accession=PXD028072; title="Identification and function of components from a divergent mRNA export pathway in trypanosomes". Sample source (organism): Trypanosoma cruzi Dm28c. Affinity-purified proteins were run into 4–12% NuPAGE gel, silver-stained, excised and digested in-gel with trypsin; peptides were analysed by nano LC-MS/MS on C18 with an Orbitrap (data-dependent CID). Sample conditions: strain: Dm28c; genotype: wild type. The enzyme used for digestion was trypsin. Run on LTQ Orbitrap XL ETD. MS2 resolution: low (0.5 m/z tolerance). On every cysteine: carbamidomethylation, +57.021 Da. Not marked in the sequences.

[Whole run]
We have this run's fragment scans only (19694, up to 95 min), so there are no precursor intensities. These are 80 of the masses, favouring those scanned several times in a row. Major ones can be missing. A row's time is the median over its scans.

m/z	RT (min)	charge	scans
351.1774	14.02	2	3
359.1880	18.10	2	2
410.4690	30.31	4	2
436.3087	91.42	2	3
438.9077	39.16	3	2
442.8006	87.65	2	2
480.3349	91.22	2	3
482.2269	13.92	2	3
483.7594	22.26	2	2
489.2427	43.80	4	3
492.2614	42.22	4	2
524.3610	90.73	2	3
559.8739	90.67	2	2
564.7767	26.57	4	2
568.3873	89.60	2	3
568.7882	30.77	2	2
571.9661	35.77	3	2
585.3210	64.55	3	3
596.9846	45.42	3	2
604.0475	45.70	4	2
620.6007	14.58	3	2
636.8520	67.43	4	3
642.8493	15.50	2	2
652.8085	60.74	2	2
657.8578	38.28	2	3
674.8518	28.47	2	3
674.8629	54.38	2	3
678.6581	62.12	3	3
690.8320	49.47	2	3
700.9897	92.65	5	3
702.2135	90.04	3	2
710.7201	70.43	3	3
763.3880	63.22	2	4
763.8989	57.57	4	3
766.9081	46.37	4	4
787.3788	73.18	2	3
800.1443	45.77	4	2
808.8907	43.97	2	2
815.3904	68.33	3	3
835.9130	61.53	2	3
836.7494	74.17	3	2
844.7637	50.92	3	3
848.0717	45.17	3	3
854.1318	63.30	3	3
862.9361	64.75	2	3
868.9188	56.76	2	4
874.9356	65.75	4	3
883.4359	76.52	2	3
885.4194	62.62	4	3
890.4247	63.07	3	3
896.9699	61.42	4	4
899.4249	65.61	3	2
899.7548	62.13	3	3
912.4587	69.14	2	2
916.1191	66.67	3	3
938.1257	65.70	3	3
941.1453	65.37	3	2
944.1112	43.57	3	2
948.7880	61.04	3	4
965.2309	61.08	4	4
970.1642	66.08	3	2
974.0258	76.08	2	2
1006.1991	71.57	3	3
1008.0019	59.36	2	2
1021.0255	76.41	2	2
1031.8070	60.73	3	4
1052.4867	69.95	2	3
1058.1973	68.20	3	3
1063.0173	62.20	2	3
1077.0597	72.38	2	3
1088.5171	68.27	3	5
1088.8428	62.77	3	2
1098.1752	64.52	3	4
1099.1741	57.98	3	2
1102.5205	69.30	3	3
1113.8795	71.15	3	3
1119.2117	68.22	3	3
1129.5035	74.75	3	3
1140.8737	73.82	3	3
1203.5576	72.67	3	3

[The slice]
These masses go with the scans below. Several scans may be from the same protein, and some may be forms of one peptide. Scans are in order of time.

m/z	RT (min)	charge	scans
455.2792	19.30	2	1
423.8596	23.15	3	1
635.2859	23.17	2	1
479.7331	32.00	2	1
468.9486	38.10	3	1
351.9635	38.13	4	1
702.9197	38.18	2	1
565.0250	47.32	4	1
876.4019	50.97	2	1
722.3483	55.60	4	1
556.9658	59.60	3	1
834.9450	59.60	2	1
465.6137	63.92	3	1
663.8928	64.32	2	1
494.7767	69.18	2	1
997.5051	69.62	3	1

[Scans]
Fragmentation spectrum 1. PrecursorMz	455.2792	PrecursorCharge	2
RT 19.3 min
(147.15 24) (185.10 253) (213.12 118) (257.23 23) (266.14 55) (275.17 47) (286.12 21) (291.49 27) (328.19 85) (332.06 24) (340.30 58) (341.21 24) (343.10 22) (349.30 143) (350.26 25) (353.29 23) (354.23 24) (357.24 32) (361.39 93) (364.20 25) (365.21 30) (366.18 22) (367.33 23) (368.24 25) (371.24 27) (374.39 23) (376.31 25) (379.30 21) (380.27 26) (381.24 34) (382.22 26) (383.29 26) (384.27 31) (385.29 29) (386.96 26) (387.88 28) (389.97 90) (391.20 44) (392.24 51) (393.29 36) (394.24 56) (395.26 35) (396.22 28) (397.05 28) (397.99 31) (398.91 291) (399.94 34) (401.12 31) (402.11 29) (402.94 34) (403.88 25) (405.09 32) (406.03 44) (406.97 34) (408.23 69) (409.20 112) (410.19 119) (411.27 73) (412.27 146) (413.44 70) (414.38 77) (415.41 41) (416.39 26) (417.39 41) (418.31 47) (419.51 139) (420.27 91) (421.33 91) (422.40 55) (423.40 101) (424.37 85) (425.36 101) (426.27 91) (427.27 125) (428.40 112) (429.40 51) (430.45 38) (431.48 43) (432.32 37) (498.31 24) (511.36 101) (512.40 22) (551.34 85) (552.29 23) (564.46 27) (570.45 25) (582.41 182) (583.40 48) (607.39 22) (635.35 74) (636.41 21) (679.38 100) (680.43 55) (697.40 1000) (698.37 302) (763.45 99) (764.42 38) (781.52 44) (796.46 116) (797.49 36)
Putative IDs:
1. IVDAVHKK (firm, 99%)
From: Prostaglandin F2alpha synthase (TCDM_00059, V5BT91)
Marked peaks:
  147.15 y1
  185.10 a2
  213.12 b2
  257.23 y2-H2O
  275.17 y2
  328.19 b3
  349.30 y6^2+
  381.24 b4-H2O
  394.24 y3-H2O
  398.91 y7^2+
  412.27 y3
  498.31 b5
  511.36 y4
  512.40 y4 isotope
  582.41 y5
  583.40 y5 isotope
  635.35 b6
  636.41 b6 isotope
  679.38 y6-H2O
  697.40 y6
  698.37 y6 isotope
  763.45 b7
  764.42 b7 isotope
  796.46 y7
  797.49 y7 isotope

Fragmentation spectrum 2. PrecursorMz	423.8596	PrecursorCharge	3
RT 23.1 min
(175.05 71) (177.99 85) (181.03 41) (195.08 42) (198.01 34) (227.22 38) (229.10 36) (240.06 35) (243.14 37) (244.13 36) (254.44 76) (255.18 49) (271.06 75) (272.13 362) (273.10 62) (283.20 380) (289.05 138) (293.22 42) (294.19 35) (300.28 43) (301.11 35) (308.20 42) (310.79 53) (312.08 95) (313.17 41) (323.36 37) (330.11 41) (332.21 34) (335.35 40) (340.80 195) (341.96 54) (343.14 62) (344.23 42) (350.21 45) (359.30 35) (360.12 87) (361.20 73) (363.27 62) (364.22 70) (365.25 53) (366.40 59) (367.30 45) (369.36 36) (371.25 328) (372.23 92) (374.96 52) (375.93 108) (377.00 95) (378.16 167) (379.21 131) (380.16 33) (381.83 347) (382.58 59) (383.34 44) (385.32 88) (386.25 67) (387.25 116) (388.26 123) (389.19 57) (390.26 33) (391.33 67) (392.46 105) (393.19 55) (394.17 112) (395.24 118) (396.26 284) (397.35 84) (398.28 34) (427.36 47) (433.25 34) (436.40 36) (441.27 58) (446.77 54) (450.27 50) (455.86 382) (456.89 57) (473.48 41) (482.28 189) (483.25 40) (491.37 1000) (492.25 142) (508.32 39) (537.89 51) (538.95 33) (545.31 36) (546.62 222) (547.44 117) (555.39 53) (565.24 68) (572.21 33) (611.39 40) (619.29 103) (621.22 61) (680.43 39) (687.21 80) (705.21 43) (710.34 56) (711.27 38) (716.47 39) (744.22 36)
Putative IDs:
1. CQATEDGHVPR (firm, 99%)
From: Prostaglandin F2alpha synthase (TCDM_00059, V5BT91)
Marked peaks:
  175.05 y1
  272.13 y2
  283.20 y5^2+
  289.05 b2
  340.80 y6^2+
  360.12 b3
  371.25 y3
  372.23 y3 isotope
  381.83 b7^2+
  455.86 y8^2+
  491.37 y9^2+
  508.32 y4
  565.24 y5
  705.21 b6

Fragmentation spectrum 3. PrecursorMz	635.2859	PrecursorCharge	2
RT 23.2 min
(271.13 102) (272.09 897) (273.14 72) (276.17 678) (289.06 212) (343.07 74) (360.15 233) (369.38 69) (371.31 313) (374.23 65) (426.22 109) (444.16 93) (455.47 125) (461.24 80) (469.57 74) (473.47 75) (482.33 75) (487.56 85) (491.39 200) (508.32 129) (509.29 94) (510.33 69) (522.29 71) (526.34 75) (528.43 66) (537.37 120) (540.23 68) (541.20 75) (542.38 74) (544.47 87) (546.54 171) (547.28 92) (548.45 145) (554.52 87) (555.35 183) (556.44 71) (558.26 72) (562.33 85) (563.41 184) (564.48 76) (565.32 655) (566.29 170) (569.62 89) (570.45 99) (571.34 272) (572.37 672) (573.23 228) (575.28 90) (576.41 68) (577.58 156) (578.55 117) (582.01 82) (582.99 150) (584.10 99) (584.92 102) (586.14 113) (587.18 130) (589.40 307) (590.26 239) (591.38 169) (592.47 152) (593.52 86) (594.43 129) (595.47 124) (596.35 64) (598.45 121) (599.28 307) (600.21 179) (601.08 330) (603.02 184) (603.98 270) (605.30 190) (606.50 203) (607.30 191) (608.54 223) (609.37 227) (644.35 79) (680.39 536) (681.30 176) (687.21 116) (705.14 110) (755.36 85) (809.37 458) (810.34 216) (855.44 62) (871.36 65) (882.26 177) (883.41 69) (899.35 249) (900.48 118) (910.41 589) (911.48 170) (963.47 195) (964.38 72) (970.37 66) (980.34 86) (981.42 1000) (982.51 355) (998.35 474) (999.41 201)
The same neutral mass as scan 2, in a different charge state and at about the same time. The peaks in common include scan 2's b2, b3, y3, y4 and y5.
Putative IDs:
1. CQATEDGHVPR (firm, 99%)
From: Prostaglandin F2alpha synthase (TCDM_00059, V5BT91)
Marked peaks:
  271.13 b2-H2O
  272.09 y2 or b2-NH3
  289.06 b2
  343.07 b3-NH3
  360.15 b3
  371.31 y3
  444.16 b4-NH3
  461.24 b4
  508.32 y4
  555.35 y10^2+
  565.32 y5
  566.29 y5 isotope
  680.39 y6
  681.30 y6 isotope
  687.21 b6-H2O
  809.37 y7
  810.34 y7 isotope
  871.36 a8
  882.26 b8-NH3
  883.41 b8-NH3 isotope
  899.35 b8
  900.48 b8 isotope
  910.41 y8
  911.48 y8 isotope
  963.47 y9-H2O
  970.37 a9
  980.34 b9-H2O
  981.42 y9
  982.51 y9 isotope
  998.35 b9
  999.41 b9 isotope

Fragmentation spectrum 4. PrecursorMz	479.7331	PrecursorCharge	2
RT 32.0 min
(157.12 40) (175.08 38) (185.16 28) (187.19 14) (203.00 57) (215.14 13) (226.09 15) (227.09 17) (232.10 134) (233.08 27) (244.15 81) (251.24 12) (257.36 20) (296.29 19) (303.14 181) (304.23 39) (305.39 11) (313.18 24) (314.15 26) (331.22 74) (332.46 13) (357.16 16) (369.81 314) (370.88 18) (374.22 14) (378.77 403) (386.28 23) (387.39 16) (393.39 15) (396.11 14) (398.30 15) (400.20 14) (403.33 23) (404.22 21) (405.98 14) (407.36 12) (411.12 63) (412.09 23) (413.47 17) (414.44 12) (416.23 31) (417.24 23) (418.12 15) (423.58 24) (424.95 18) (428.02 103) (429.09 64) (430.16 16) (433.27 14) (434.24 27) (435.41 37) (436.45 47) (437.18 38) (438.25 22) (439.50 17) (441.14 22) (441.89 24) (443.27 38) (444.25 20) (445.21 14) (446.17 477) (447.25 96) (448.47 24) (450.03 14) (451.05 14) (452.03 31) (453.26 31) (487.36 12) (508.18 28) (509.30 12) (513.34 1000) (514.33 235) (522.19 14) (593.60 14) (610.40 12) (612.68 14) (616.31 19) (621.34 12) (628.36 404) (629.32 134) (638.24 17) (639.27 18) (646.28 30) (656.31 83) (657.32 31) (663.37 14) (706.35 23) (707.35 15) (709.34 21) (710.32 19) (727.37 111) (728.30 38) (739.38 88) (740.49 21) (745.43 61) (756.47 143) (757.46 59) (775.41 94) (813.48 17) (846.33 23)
Putative IDs:
1. SDQDPLAGR (firm, 99%)
From: Prostaglandin F2alpha synthase (TCDM_00059, V5BT91)
Marked peaks:
  157.12 y1-H2O
  185.16 b2-H2O
  203.00 b2
  232.10 y2
  303.14 a3 or y3
  313.18 b3-H2O
  314.15 b3-NH3
  331.22 b3
  369.81 y7-H2O^2+
  378.77 y7^2+
  416.23 y4
  446.17 b4
  447.25 b4 isotope
  513.34 y5
  514.33 y5 isotope
  628.36 y6
  629.32 y6 isotope
  656.31 b6
  657.32 b6 isotope
  709.34 b7-H2O
  727.37 b7
  728.30 b7 isotope
  739.38 y7-NH3
  740.49 y7-NH3 isotope
  756.47 y7
  757.46 y7 isotope

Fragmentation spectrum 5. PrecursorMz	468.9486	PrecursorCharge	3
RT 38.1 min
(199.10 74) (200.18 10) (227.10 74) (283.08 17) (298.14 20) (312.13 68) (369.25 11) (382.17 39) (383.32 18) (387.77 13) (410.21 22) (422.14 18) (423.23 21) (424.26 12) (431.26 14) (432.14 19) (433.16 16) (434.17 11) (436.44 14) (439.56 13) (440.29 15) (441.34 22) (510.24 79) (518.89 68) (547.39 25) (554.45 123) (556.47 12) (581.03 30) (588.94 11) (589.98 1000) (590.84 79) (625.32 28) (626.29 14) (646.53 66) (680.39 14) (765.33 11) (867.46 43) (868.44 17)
Putative IDs:
1. LLAASAIPIKDHR (firm, 98%)
From: Prostaglandin F2alpha synthase (TCDM_00059, V5BT91)
Marked peaks:
  199.10 a2
  227.10 b2
  312.13 y2
  410.21 y3-NH3
  518.89 y9^2+
  547.39 b11^2+
  554.45 y10^2+
  589.98 y11^2+
  646.53 y12^2+

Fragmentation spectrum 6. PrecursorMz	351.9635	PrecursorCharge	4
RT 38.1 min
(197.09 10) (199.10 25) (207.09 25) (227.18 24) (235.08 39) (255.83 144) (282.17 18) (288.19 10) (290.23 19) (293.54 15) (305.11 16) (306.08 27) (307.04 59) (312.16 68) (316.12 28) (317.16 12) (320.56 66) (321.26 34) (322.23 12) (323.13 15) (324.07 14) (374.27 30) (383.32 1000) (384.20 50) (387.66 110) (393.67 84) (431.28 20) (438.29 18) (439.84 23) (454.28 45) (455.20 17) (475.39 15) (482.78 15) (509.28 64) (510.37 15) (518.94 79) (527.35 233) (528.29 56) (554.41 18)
Same neutral mass as scan 5, at another charge and at about the same time. Recurring here: scan 5's b2, y2 and y9^2+.
Putative IDs:
1. LLAASAIPIKDHR (firm, 99%)
From: Prostaglandin F2alpha synthase (TCDM_00059, V5BT91)
Marked peaks:
  199.10 a2
  227.18 b2
  312.16 y2
  383.32 y6^2+
  387.66 y11-H2O^3+
  393.67 y11^3+
  439.84 y7^2+
  518.94 y9^2+
  527.35 b6
  528.29 b6 isotope

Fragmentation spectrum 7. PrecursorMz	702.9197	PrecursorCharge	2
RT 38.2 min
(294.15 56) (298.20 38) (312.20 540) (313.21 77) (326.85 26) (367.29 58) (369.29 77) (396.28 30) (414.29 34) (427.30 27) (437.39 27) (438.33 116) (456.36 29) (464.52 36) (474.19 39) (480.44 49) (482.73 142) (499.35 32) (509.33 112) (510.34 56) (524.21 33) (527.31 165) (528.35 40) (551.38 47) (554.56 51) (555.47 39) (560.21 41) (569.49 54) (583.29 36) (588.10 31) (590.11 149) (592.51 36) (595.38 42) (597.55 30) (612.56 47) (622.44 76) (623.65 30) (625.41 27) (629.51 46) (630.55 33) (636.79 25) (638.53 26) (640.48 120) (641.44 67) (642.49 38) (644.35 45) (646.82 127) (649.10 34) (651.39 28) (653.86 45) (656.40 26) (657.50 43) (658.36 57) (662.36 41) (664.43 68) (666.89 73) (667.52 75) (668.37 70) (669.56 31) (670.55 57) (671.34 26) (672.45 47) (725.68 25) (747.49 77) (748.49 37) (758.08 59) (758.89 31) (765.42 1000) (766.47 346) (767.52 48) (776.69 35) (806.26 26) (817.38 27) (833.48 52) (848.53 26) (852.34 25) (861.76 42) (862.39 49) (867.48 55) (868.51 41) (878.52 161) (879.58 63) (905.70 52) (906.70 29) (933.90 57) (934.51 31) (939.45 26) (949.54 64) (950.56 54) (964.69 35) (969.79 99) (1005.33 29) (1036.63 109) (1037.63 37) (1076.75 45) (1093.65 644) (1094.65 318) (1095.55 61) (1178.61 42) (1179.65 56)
The same neutral mass as scan 5, at another charge and at about the same time. Shared peaks include scan 5's y2, y11^2+ and y12^2+.
Putative IDs:
1. LLAASAIPIKDHR (firm, 99%)
From: Prostaglandin F2alpha synthase (TCDM_00059, V5BT91)
Marked peaks:
  294.15 y2-H2O
  298.20 b3
  312.20 y2
  369.29 b4
  438.33 b5-H2O
  456.36 b5
  509.33 b6-H2O
  527.31 b6
  528.35 b6 isotope
  590.11 y11^2+
  622.44 b7-H2O
  640.48 b7
  641.44 b7 isotope
  646.82 y12^2+
  651.39 y5-NH3
  668.37 y5
  669.56 y5 isotope
  765.42 y6
  766.47 y6 isotope
  878.52 y7
  879.58 y7 isotope
  949.54 y8
  1036.63 y9
  1037.63 y9 isotope
  1093.65 b11
  1094.65 b11 isotope
  1178.61 y11

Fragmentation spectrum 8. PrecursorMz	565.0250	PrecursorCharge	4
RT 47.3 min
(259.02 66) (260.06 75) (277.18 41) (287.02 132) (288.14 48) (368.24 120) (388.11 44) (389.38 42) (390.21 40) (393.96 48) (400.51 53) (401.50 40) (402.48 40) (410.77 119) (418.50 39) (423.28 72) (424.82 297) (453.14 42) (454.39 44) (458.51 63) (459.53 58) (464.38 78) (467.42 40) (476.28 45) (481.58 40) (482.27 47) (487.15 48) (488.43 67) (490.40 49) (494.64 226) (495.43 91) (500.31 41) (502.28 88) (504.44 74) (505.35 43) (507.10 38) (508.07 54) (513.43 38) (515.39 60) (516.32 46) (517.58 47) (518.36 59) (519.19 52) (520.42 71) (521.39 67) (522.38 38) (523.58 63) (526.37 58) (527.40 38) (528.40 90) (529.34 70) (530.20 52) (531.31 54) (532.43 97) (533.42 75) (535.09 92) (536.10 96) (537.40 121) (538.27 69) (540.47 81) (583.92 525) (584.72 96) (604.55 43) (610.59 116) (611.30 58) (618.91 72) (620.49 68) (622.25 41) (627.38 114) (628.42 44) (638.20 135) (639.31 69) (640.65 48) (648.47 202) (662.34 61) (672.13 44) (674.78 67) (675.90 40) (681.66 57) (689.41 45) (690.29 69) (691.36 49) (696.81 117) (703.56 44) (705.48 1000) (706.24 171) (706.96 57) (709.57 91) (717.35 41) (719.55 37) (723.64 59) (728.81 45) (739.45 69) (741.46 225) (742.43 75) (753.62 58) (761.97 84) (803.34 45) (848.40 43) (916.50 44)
Putative IDs:
1. AQHDWPLNEPRPETYFTR (good, 90%)
From: a variant or close relative of Prostaglandin F2alpha synthase (TCDM_00059, V5BT91)
Marked peaks:
  368.24 b6^2+
  423.28 y3
  424.82 b7^2+
  537.40 b9-H2O^2+
  583.92 y9^2+
  638.20 b5
  639.31 b5 isotope
  648.47 y10^2+
  705.48 y11^2+
  761.97 y12^2+
  848.40 b7

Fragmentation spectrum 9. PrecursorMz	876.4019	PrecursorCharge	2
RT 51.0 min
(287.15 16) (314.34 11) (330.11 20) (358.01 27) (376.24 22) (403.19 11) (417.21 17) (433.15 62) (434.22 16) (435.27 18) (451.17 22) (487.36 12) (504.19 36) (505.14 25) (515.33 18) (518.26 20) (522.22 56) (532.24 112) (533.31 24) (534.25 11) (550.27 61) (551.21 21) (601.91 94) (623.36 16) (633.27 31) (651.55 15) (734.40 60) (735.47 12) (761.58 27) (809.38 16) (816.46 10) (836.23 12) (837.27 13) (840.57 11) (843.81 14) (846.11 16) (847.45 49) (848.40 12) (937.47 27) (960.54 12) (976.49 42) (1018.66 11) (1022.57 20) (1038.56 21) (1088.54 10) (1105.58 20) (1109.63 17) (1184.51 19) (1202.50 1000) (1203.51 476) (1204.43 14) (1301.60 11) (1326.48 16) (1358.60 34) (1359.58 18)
Putative IDs:
1. ETYGVPEELTDDEVR (firm, 99%)
From: Prostaglandin F2alpha synthase (TCDM_00059, V5BT91)
Marked peaks:
  376.24 b3-H2O
  403.19 y3
  433.15 b4-H2O
  434.22 b4-H2O isotope
  451.17 b4
  518.26 y4
  522.22 a5
  532.24 b5-H2O
  533.31 b5-H2O isotope
  550.27 b5
  551.21 b5 isotope
  601.91 y10^2+
  633.27 y5
  734.40 y6
  735.47 y6 isotope
  761.58 y13^2+
  847.45 y7
  848.40 y7 isotope
  976.49 y8
  1105.58 y9
  1202.50 y10
  1203.51 y10 isotope
  1358.60 y12
  1359.58 y12 isotope

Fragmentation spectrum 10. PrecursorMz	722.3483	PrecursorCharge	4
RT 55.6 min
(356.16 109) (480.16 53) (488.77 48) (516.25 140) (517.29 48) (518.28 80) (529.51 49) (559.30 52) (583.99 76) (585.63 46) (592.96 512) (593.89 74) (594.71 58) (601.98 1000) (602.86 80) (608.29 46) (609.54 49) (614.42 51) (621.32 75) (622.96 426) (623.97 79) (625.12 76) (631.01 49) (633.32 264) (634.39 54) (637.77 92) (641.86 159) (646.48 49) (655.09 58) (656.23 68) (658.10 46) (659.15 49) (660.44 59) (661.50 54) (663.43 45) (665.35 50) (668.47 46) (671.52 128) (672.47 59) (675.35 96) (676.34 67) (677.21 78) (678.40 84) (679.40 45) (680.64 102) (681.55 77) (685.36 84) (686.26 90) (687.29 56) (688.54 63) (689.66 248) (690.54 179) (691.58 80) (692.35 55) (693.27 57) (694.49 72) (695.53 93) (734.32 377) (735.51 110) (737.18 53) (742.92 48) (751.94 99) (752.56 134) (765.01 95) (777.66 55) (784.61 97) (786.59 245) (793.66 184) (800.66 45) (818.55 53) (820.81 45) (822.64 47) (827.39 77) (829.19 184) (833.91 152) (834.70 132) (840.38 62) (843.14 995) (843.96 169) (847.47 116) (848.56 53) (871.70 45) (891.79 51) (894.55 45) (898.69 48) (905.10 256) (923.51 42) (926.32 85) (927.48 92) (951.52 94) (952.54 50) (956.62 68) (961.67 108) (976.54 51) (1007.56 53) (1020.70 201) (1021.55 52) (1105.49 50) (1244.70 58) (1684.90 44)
Relative to scan 9, this peptide measures about 1134.57 Da heavier. The peaks in common include that scan's y4, y5, y7, y8, y9 and y10^2+. Shifted by that mass: scan 9's b5 to 1684.90 (b16 here).
Putative IDs:
1. IPAYFAASGEKETYGVPEELTDDEVR (good, 90%)
From: Prostaglandin F2alpha synthase (TCDM_00059, V5BT91)
Marked peaks:
  518.28 y4
  601.98 y10^2+
  633.32 y5
  634.39 y5 isotope
  663.43 b6
  689.66 y18^3+
  734.32 y6 or b7
  752.56 y13-H2O^2+
  765.01 b14^2+
  784.61 b15-H2O^2+
  793.66 b15^2+
  833.91 b16-H2O^2+
  843.14 b16^2+
  847.47 y7
  848.56 y7 isotope
  976.54 y8
  1007.56 b10
  1020.70 b19^2+
  1105.49 y9
  1684.90 b16

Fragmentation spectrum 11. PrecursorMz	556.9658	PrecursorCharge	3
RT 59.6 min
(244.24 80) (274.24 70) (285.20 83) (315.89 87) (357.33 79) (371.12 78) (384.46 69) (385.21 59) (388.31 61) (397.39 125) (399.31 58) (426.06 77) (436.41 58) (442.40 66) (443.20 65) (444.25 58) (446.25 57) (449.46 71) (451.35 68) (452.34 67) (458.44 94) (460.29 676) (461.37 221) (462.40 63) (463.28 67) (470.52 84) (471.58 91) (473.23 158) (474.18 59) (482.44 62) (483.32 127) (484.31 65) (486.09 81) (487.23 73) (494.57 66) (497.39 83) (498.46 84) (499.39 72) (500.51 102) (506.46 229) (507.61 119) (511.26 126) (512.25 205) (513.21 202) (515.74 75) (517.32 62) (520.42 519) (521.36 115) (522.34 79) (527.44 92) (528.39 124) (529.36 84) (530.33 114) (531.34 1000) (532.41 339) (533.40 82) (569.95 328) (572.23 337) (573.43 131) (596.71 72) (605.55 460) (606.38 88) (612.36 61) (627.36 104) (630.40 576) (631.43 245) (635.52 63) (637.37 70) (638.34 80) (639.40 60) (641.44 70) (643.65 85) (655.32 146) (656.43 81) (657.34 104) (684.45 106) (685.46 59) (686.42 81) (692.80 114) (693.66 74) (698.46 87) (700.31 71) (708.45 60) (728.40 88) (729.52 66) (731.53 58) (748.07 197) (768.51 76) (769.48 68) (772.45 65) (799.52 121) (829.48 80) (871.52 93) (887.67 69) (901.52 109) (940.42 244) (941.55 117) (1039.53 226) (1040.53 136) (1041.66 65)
Putative IDs:
1. GGAVNQQIGDVVAWVR (firm, 99%)
From: a variant or close relative of Prostaglandin F2alpha synthase (TCDM_00059, V5BT91)
Marked peaks:
  274.24 y2
  285.20 b4
  315.89 y5^2+
  399.31 b5
  451.35 y8^2+
  460.29 y3
  461.37 y3 isotope
  511.26 b11-H2O^2+
  520.42 b11^2+
  531.34 y4
  532.41 y4 isotope
  569.95 b12^2+
  572.23 y10^2+
  605.55 b13^2+
  612.36 y5-H2O
  630.40 y5
  631.43 y5 isotope
  637.37 b7-H2O
  638.34 b7-NH3
  655.32 b7
  656.43 b7 isotope
  692.80 y12^2+
  698.46 b14^2+
  748.07 b15^2+
  768.51 b8
  901.52 y8
  940.42 b10
  941.55 b10 isotope
  1039.53 b11
  1040.53 b11 isotope

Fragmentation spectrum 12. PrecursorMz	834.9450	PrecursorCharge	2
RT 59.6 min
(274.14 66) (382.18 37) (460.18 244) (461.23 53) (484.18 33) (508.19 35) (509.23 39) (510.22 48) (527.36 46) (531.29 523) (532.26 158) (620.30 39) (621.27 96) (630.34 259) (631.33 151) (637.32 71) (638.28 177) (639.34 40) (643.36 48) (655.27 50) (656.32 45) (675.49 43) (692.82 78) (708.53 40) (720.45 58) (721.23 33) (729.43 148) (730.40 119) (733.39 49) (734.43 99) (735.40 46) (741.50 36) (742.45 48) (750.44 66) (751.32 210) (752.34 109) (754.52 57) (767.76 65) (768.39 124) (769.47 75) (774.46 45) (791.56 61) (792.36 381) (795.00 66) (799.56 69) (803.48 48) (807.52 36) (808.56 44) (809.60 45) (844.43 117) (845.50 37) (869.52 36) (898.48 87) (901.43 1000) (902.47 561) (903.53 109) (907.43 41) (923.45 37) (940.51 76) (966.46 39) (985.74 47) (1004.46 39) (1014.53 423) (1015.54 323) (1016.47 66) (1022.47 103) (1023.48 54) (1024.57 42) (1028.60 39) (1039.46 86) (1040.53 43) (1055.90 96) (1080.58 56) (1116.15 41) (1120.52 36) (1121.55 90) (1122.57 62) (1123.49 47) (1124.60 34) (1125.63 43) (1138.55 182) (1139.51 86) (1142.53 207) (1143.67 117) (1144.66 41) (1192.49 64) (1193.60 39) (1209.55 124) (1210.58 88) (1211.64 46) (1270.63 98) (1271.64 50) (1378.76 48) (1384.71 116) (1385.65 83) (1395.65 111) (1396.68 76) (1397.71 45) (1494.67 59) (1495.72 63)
The same neutral mass as scan 11, at another charge and at about the same time. Recurring here: that scan's b10, b11, y2, y3, y4, y5, y8 and y12^2+.
Putative IDs:
1. GGAVNQQIGDVVAWVR (firm, 99%)
From: a variant or close relative of Prostaglandin F2alpha synthase (TCDM_00059, V5BT91)
Marked peaks:
  274.14 y2
  382.18 b5-NH3
  460.18 y3
  461.23 y3 isotope
  509.23 b6-H2O
  510.22 b6-NH3
  527.36 b6
  531.29 y4
  532.26 y4 isotope
  630.34 y5
  637.32 b7-H2O
  638.28 b7-NH3
  639.34 b7-NH3 isotope
  655.27 b7
  692.82 y12^2+
  729.43 y6
  742.45 y13^2+
  750.44 b8-H2O
  751.32 b8-NH3
  752.34 b8-NH3 isotope
  768.39 b8
  769.47 b8 isotope
  844.43 y7
  845.50 y7 isotope
  901.43 y8
  902.47 y8 isotope
  923.45 b10-NH3
  940.51 b10
  1014.53 y9
  1015.54 y9 isotope
  1022.47 b11-NH3
  1023.48 b11-NH3 isotope
  1039.46 b11
  1040.53 b11 isotope
  1120.52 b12-H2O
  1121.55 b12-NH3
  1122.57 b12-NH3 isotope
  1125.63 y10-NH3
  1138.55 b12
  1139.51 b12 isotope
  1142.53 y10
  1143.67 y10 isotope
  1192.49 b13-NH3
  1193.60 b13-NH3 isotope
  1209.55 b13
  1210.58 b13 isotope
  1270.63 y11
  1271.64 y11 isotope
  1384.71 y12
  1385.65 y12 isotope
  1395.65 b14
  1396.68 b14 isotope
  1494.67 b15
  1495.72 b15 isotope

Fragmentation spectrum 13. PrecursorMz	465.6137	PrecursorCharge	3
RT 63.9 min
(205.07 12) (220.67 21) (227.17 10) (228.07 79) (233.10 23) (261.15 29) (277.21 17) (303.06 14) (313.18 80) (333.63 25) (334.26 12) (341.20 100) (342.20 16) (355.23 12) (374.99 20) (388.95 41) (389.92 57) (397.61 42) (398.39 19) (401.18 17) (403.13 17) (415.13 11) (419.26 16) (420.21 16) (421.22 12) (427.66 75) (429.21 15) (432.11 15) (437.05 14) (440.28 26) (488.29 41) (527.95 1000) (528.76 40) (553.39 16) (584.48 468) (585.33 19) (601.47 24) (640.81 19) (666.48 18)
Putative IDs:
1. GGLIFLQLIHAGR (firm, 99%)
From: Prostaglandin F2alpha synthase (TCDM_00059, V5BT91)
Marked peaks:
  220.67 y4^2+
  228.07 b3
  333.63 y6^2+
  341.20 b4
  440.28 y4
  488.29 b5
  527.95 y9^2+
  584.48 y10^2+
  601.47 b6

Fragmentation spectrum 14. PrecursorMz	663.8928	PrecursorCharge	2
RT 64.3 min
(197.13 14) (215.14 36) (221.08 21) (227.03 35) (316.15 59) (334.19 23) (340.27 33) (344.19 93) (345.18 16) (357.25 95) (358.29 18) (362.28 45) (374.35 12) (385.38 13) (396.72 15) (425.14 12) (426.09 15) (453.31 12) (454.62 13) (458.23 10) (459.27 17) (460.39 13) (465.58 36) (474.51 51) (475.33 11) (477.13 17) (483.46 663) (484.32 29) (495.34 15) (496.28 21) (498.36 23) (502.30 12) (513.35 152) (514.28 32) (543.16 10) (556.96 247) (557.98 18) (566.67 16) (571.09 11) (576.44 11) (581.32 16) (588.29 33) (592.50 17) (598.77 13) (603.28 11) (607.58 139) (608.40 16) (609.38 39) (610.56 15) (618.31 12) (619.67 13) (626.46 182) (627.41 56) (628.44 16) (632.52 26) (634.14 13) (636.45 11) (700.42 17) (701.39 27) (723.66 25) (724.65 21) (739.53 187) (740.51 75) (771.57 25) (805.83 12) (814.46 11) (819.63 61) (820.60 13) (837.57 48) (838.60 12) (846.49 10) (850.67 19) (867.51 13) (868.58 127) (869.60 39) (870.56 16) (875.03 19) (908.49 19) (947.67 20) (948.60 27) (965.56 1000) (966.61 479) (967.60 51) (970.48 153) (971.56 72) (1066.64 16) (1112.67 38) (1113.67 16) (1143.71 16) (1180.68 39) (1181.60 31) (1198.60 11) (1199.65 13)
Putative IDs:
1. [Acetyl]-ATFPELLRPLK (firm, 99%)
From: Prostaglandin F2alpha synthase (TCDM_00059, V5BT91)
Marked peaks:
  215.14 b2
  334.19 a3
  340.27 y3-NH3
  344.19 b3-H2O
  357.25 y3
  358.29 y3 isotope
  362.28 b3
  483.46 y8^2+
  496.28 y4-NH3
  513.35 y4
  514.28 y4 isotope
  556.96 y9^2+
  588.29 b5
  607.58 y10^2+
  609.38 y5-NH3
  610.56 y5-NH3 isotope
  626.46 y5
  627.41 y5 isotope
  701.39 b6
  739.53 y6
  740.51 y6 isotope
  868.58 y7
  869.60 y7 isotope
  948.60 y8-NH3
  965.56 y8
  966.61 y8 isotope
  970.48 b8
  971.56 b8 isotope
  1112.67 y9
  1113.67 y9 isotope
  1180.68 b10
  1181.60 b10 isotope

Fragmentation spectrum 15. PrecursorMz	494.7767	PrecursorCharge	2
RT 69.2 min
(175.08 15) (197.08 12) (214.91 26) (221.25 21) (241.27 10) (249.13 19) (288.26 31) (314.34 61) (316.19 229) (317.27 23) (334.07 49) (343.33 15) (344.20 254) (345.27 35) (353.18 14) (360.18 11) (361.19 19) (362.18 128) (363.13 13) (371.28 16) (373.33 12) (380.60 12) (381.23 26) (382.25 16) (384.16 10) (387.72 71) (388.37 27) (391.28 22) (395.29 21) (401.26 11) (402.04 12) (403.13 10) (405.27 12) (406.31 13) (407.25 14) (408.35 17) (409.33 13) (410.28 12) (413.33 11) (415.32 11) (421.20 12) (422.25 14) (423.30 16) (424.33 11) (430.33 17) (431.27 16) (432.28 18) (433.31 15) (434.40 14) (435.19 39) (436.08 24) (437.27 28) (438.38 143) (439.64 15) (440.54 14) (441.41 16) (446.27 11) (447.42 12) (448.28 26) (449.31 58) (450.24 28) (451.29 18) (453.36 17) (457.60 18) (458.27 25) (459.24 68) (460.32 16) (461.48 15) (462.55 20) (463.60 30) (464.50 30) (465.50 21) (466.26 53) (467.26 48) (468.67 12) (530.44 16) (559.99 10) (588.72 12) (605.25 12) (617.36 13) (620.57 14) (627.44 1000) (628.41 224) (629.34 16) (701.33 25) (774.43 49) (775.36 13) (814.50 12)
Compared with scan 14, this peptide measures about 338.23 Da lighter. Shared peaks include scan 14's b3 and b6. Shifted by that mass, divided by the ion's charge: scan 14's y5 to 288.26 (y2 here), y8 to 627.44 (y5 here), y8^2+ to 314.34 (y5^2+ here), y9 to 774.43 (y6 here), y9^2+ to 387.72 (y6^2+ here).
Putative IDs:
1. [Acetyl]-ATFPELLR (firm, 99%)
From: Prostaglandin F2alpha synthase (TCDM_00059, V5BT91)
Marked peaks:
  288.26 y2
  314.34 y5^2+
  344.20 b3-H2O
  362.18 b3
  363.13 b3 isotope
  387.72 y6^2+
  438.38 y7^2+
  459.24 b4
  460.32 b4 isotope
  627.44 y5
  628.41 y5 isotope
  701.33 b6
  774.43 y6
  775.36 y6 isotope

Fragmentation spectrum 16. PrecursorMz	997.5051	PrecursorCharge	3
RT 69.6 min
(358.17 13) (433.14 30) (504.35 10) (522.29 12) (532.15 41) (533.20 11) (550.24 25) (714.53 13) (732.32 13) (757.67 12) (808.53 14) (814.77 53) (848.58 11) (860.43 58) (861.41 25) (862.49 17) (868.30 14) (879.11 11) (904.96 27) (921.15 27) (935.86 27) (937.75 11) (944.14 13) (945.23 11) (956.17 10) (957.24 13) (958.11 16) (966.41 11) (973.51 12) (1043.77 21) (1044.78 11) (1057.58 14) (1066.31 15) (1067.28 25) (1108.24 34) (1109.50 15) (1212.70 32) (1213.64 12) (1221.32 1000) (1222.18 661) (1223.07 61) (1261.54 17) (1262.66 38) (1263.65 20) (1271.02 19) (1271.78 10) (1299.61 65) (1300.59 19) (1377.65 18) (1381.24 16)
Putative IDs:
1. ETYGVPEELTDDEVRNGIIPLFVEGAK (good, 90%)
From: Prostaglandin F2alpha synthase (TCDM_00059, V5BT91)
Marked peaks:
  433.14 b4-H2O
  532.15 b5-H2O
  533.20 b5-H2O isotope
  550.24 b5
  814.77 y22^3+
  860.43 y8
  861.41 y8 isotope
  921.15 y25^3+
  1043.77 y19^2+
  1108.24 y20^2+
  1221.32 y22^2+
  1299.61 y24^2+

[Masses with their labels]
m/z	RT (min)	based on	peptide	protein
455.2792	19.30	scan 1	IVDAVHKK	Prostaglandin F2alpha synthase (V5BT91)
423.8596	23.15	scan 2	CQATEDGHVPR	Prostaglandin F2alpha synthase (V5BT91)
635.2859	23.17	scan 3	CQATEDGHVPR	Prostaglandin F2alpha synthase (V5BT91)
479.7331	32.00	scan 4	SDQDPLAGR	Prostaglandin F2alpha synthase (V5BT91)
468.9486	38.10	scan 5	LLAASAIPIKDHR	Prostaglandin F2alpha synthase (V5BT91)
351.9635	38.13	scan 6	LLAASAIPIKDHR	Prostaglandin F2alpha synthase (V5BT91)
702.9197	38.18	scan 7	LLAASAIPIKDHR	Prostaglandin F2alpha synthase (V5BT91)
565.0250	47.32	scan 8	AQHDWPLNEPRPETYFTR	a variant or close relative of Prostaglandin F2alpha synthase (V5BT91)
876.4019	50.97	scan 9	ETYGVPEELTDDEVR	Prostaglandin F2alpha synthase (V5BT91)
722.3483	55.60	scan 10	IPAYFAASGEKETYGVPEELTDDEVR	Prostaglandin F2alpha synthase (V5BT91)
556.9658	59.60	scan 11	GGAVNQQIGDVVAWVR	a variant or close relative of Prostaglandin F2alpha synthase (V5BT91)
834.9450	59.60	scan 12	GGAVNQQIGDVVAWVR	a variant or close relative of Prostaglandin F2alpha synthase (V5BT91)
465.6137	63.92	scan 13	GGLIFLQLIHAGR	Prostaglandin F2alpha synthase (V5BT91)
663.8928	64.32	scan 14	[Acetyl]-ATFPELLRPLK	Prostaglandin F2alpha synthase (V5BT91)
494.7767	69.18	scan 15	[Acetyl]-ATFPELLR	Prostaglandin F2alpha synthase (V5BT91)
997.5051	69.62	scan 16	ETYGVPEELTDDEVRNGIIPLFVEGAK	Prostaglandin F2alpha synthase (V5BT91)

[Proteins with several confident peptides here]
- Scans 1, 2, 3, 4, 5, 6, 7, 8, 9, 10, 11, 12, 13, 14, 15 and 16: 12 peptides of Prostaglandin F2alpha synthase (TCDM_00059, V5BT91) or of its close relatives.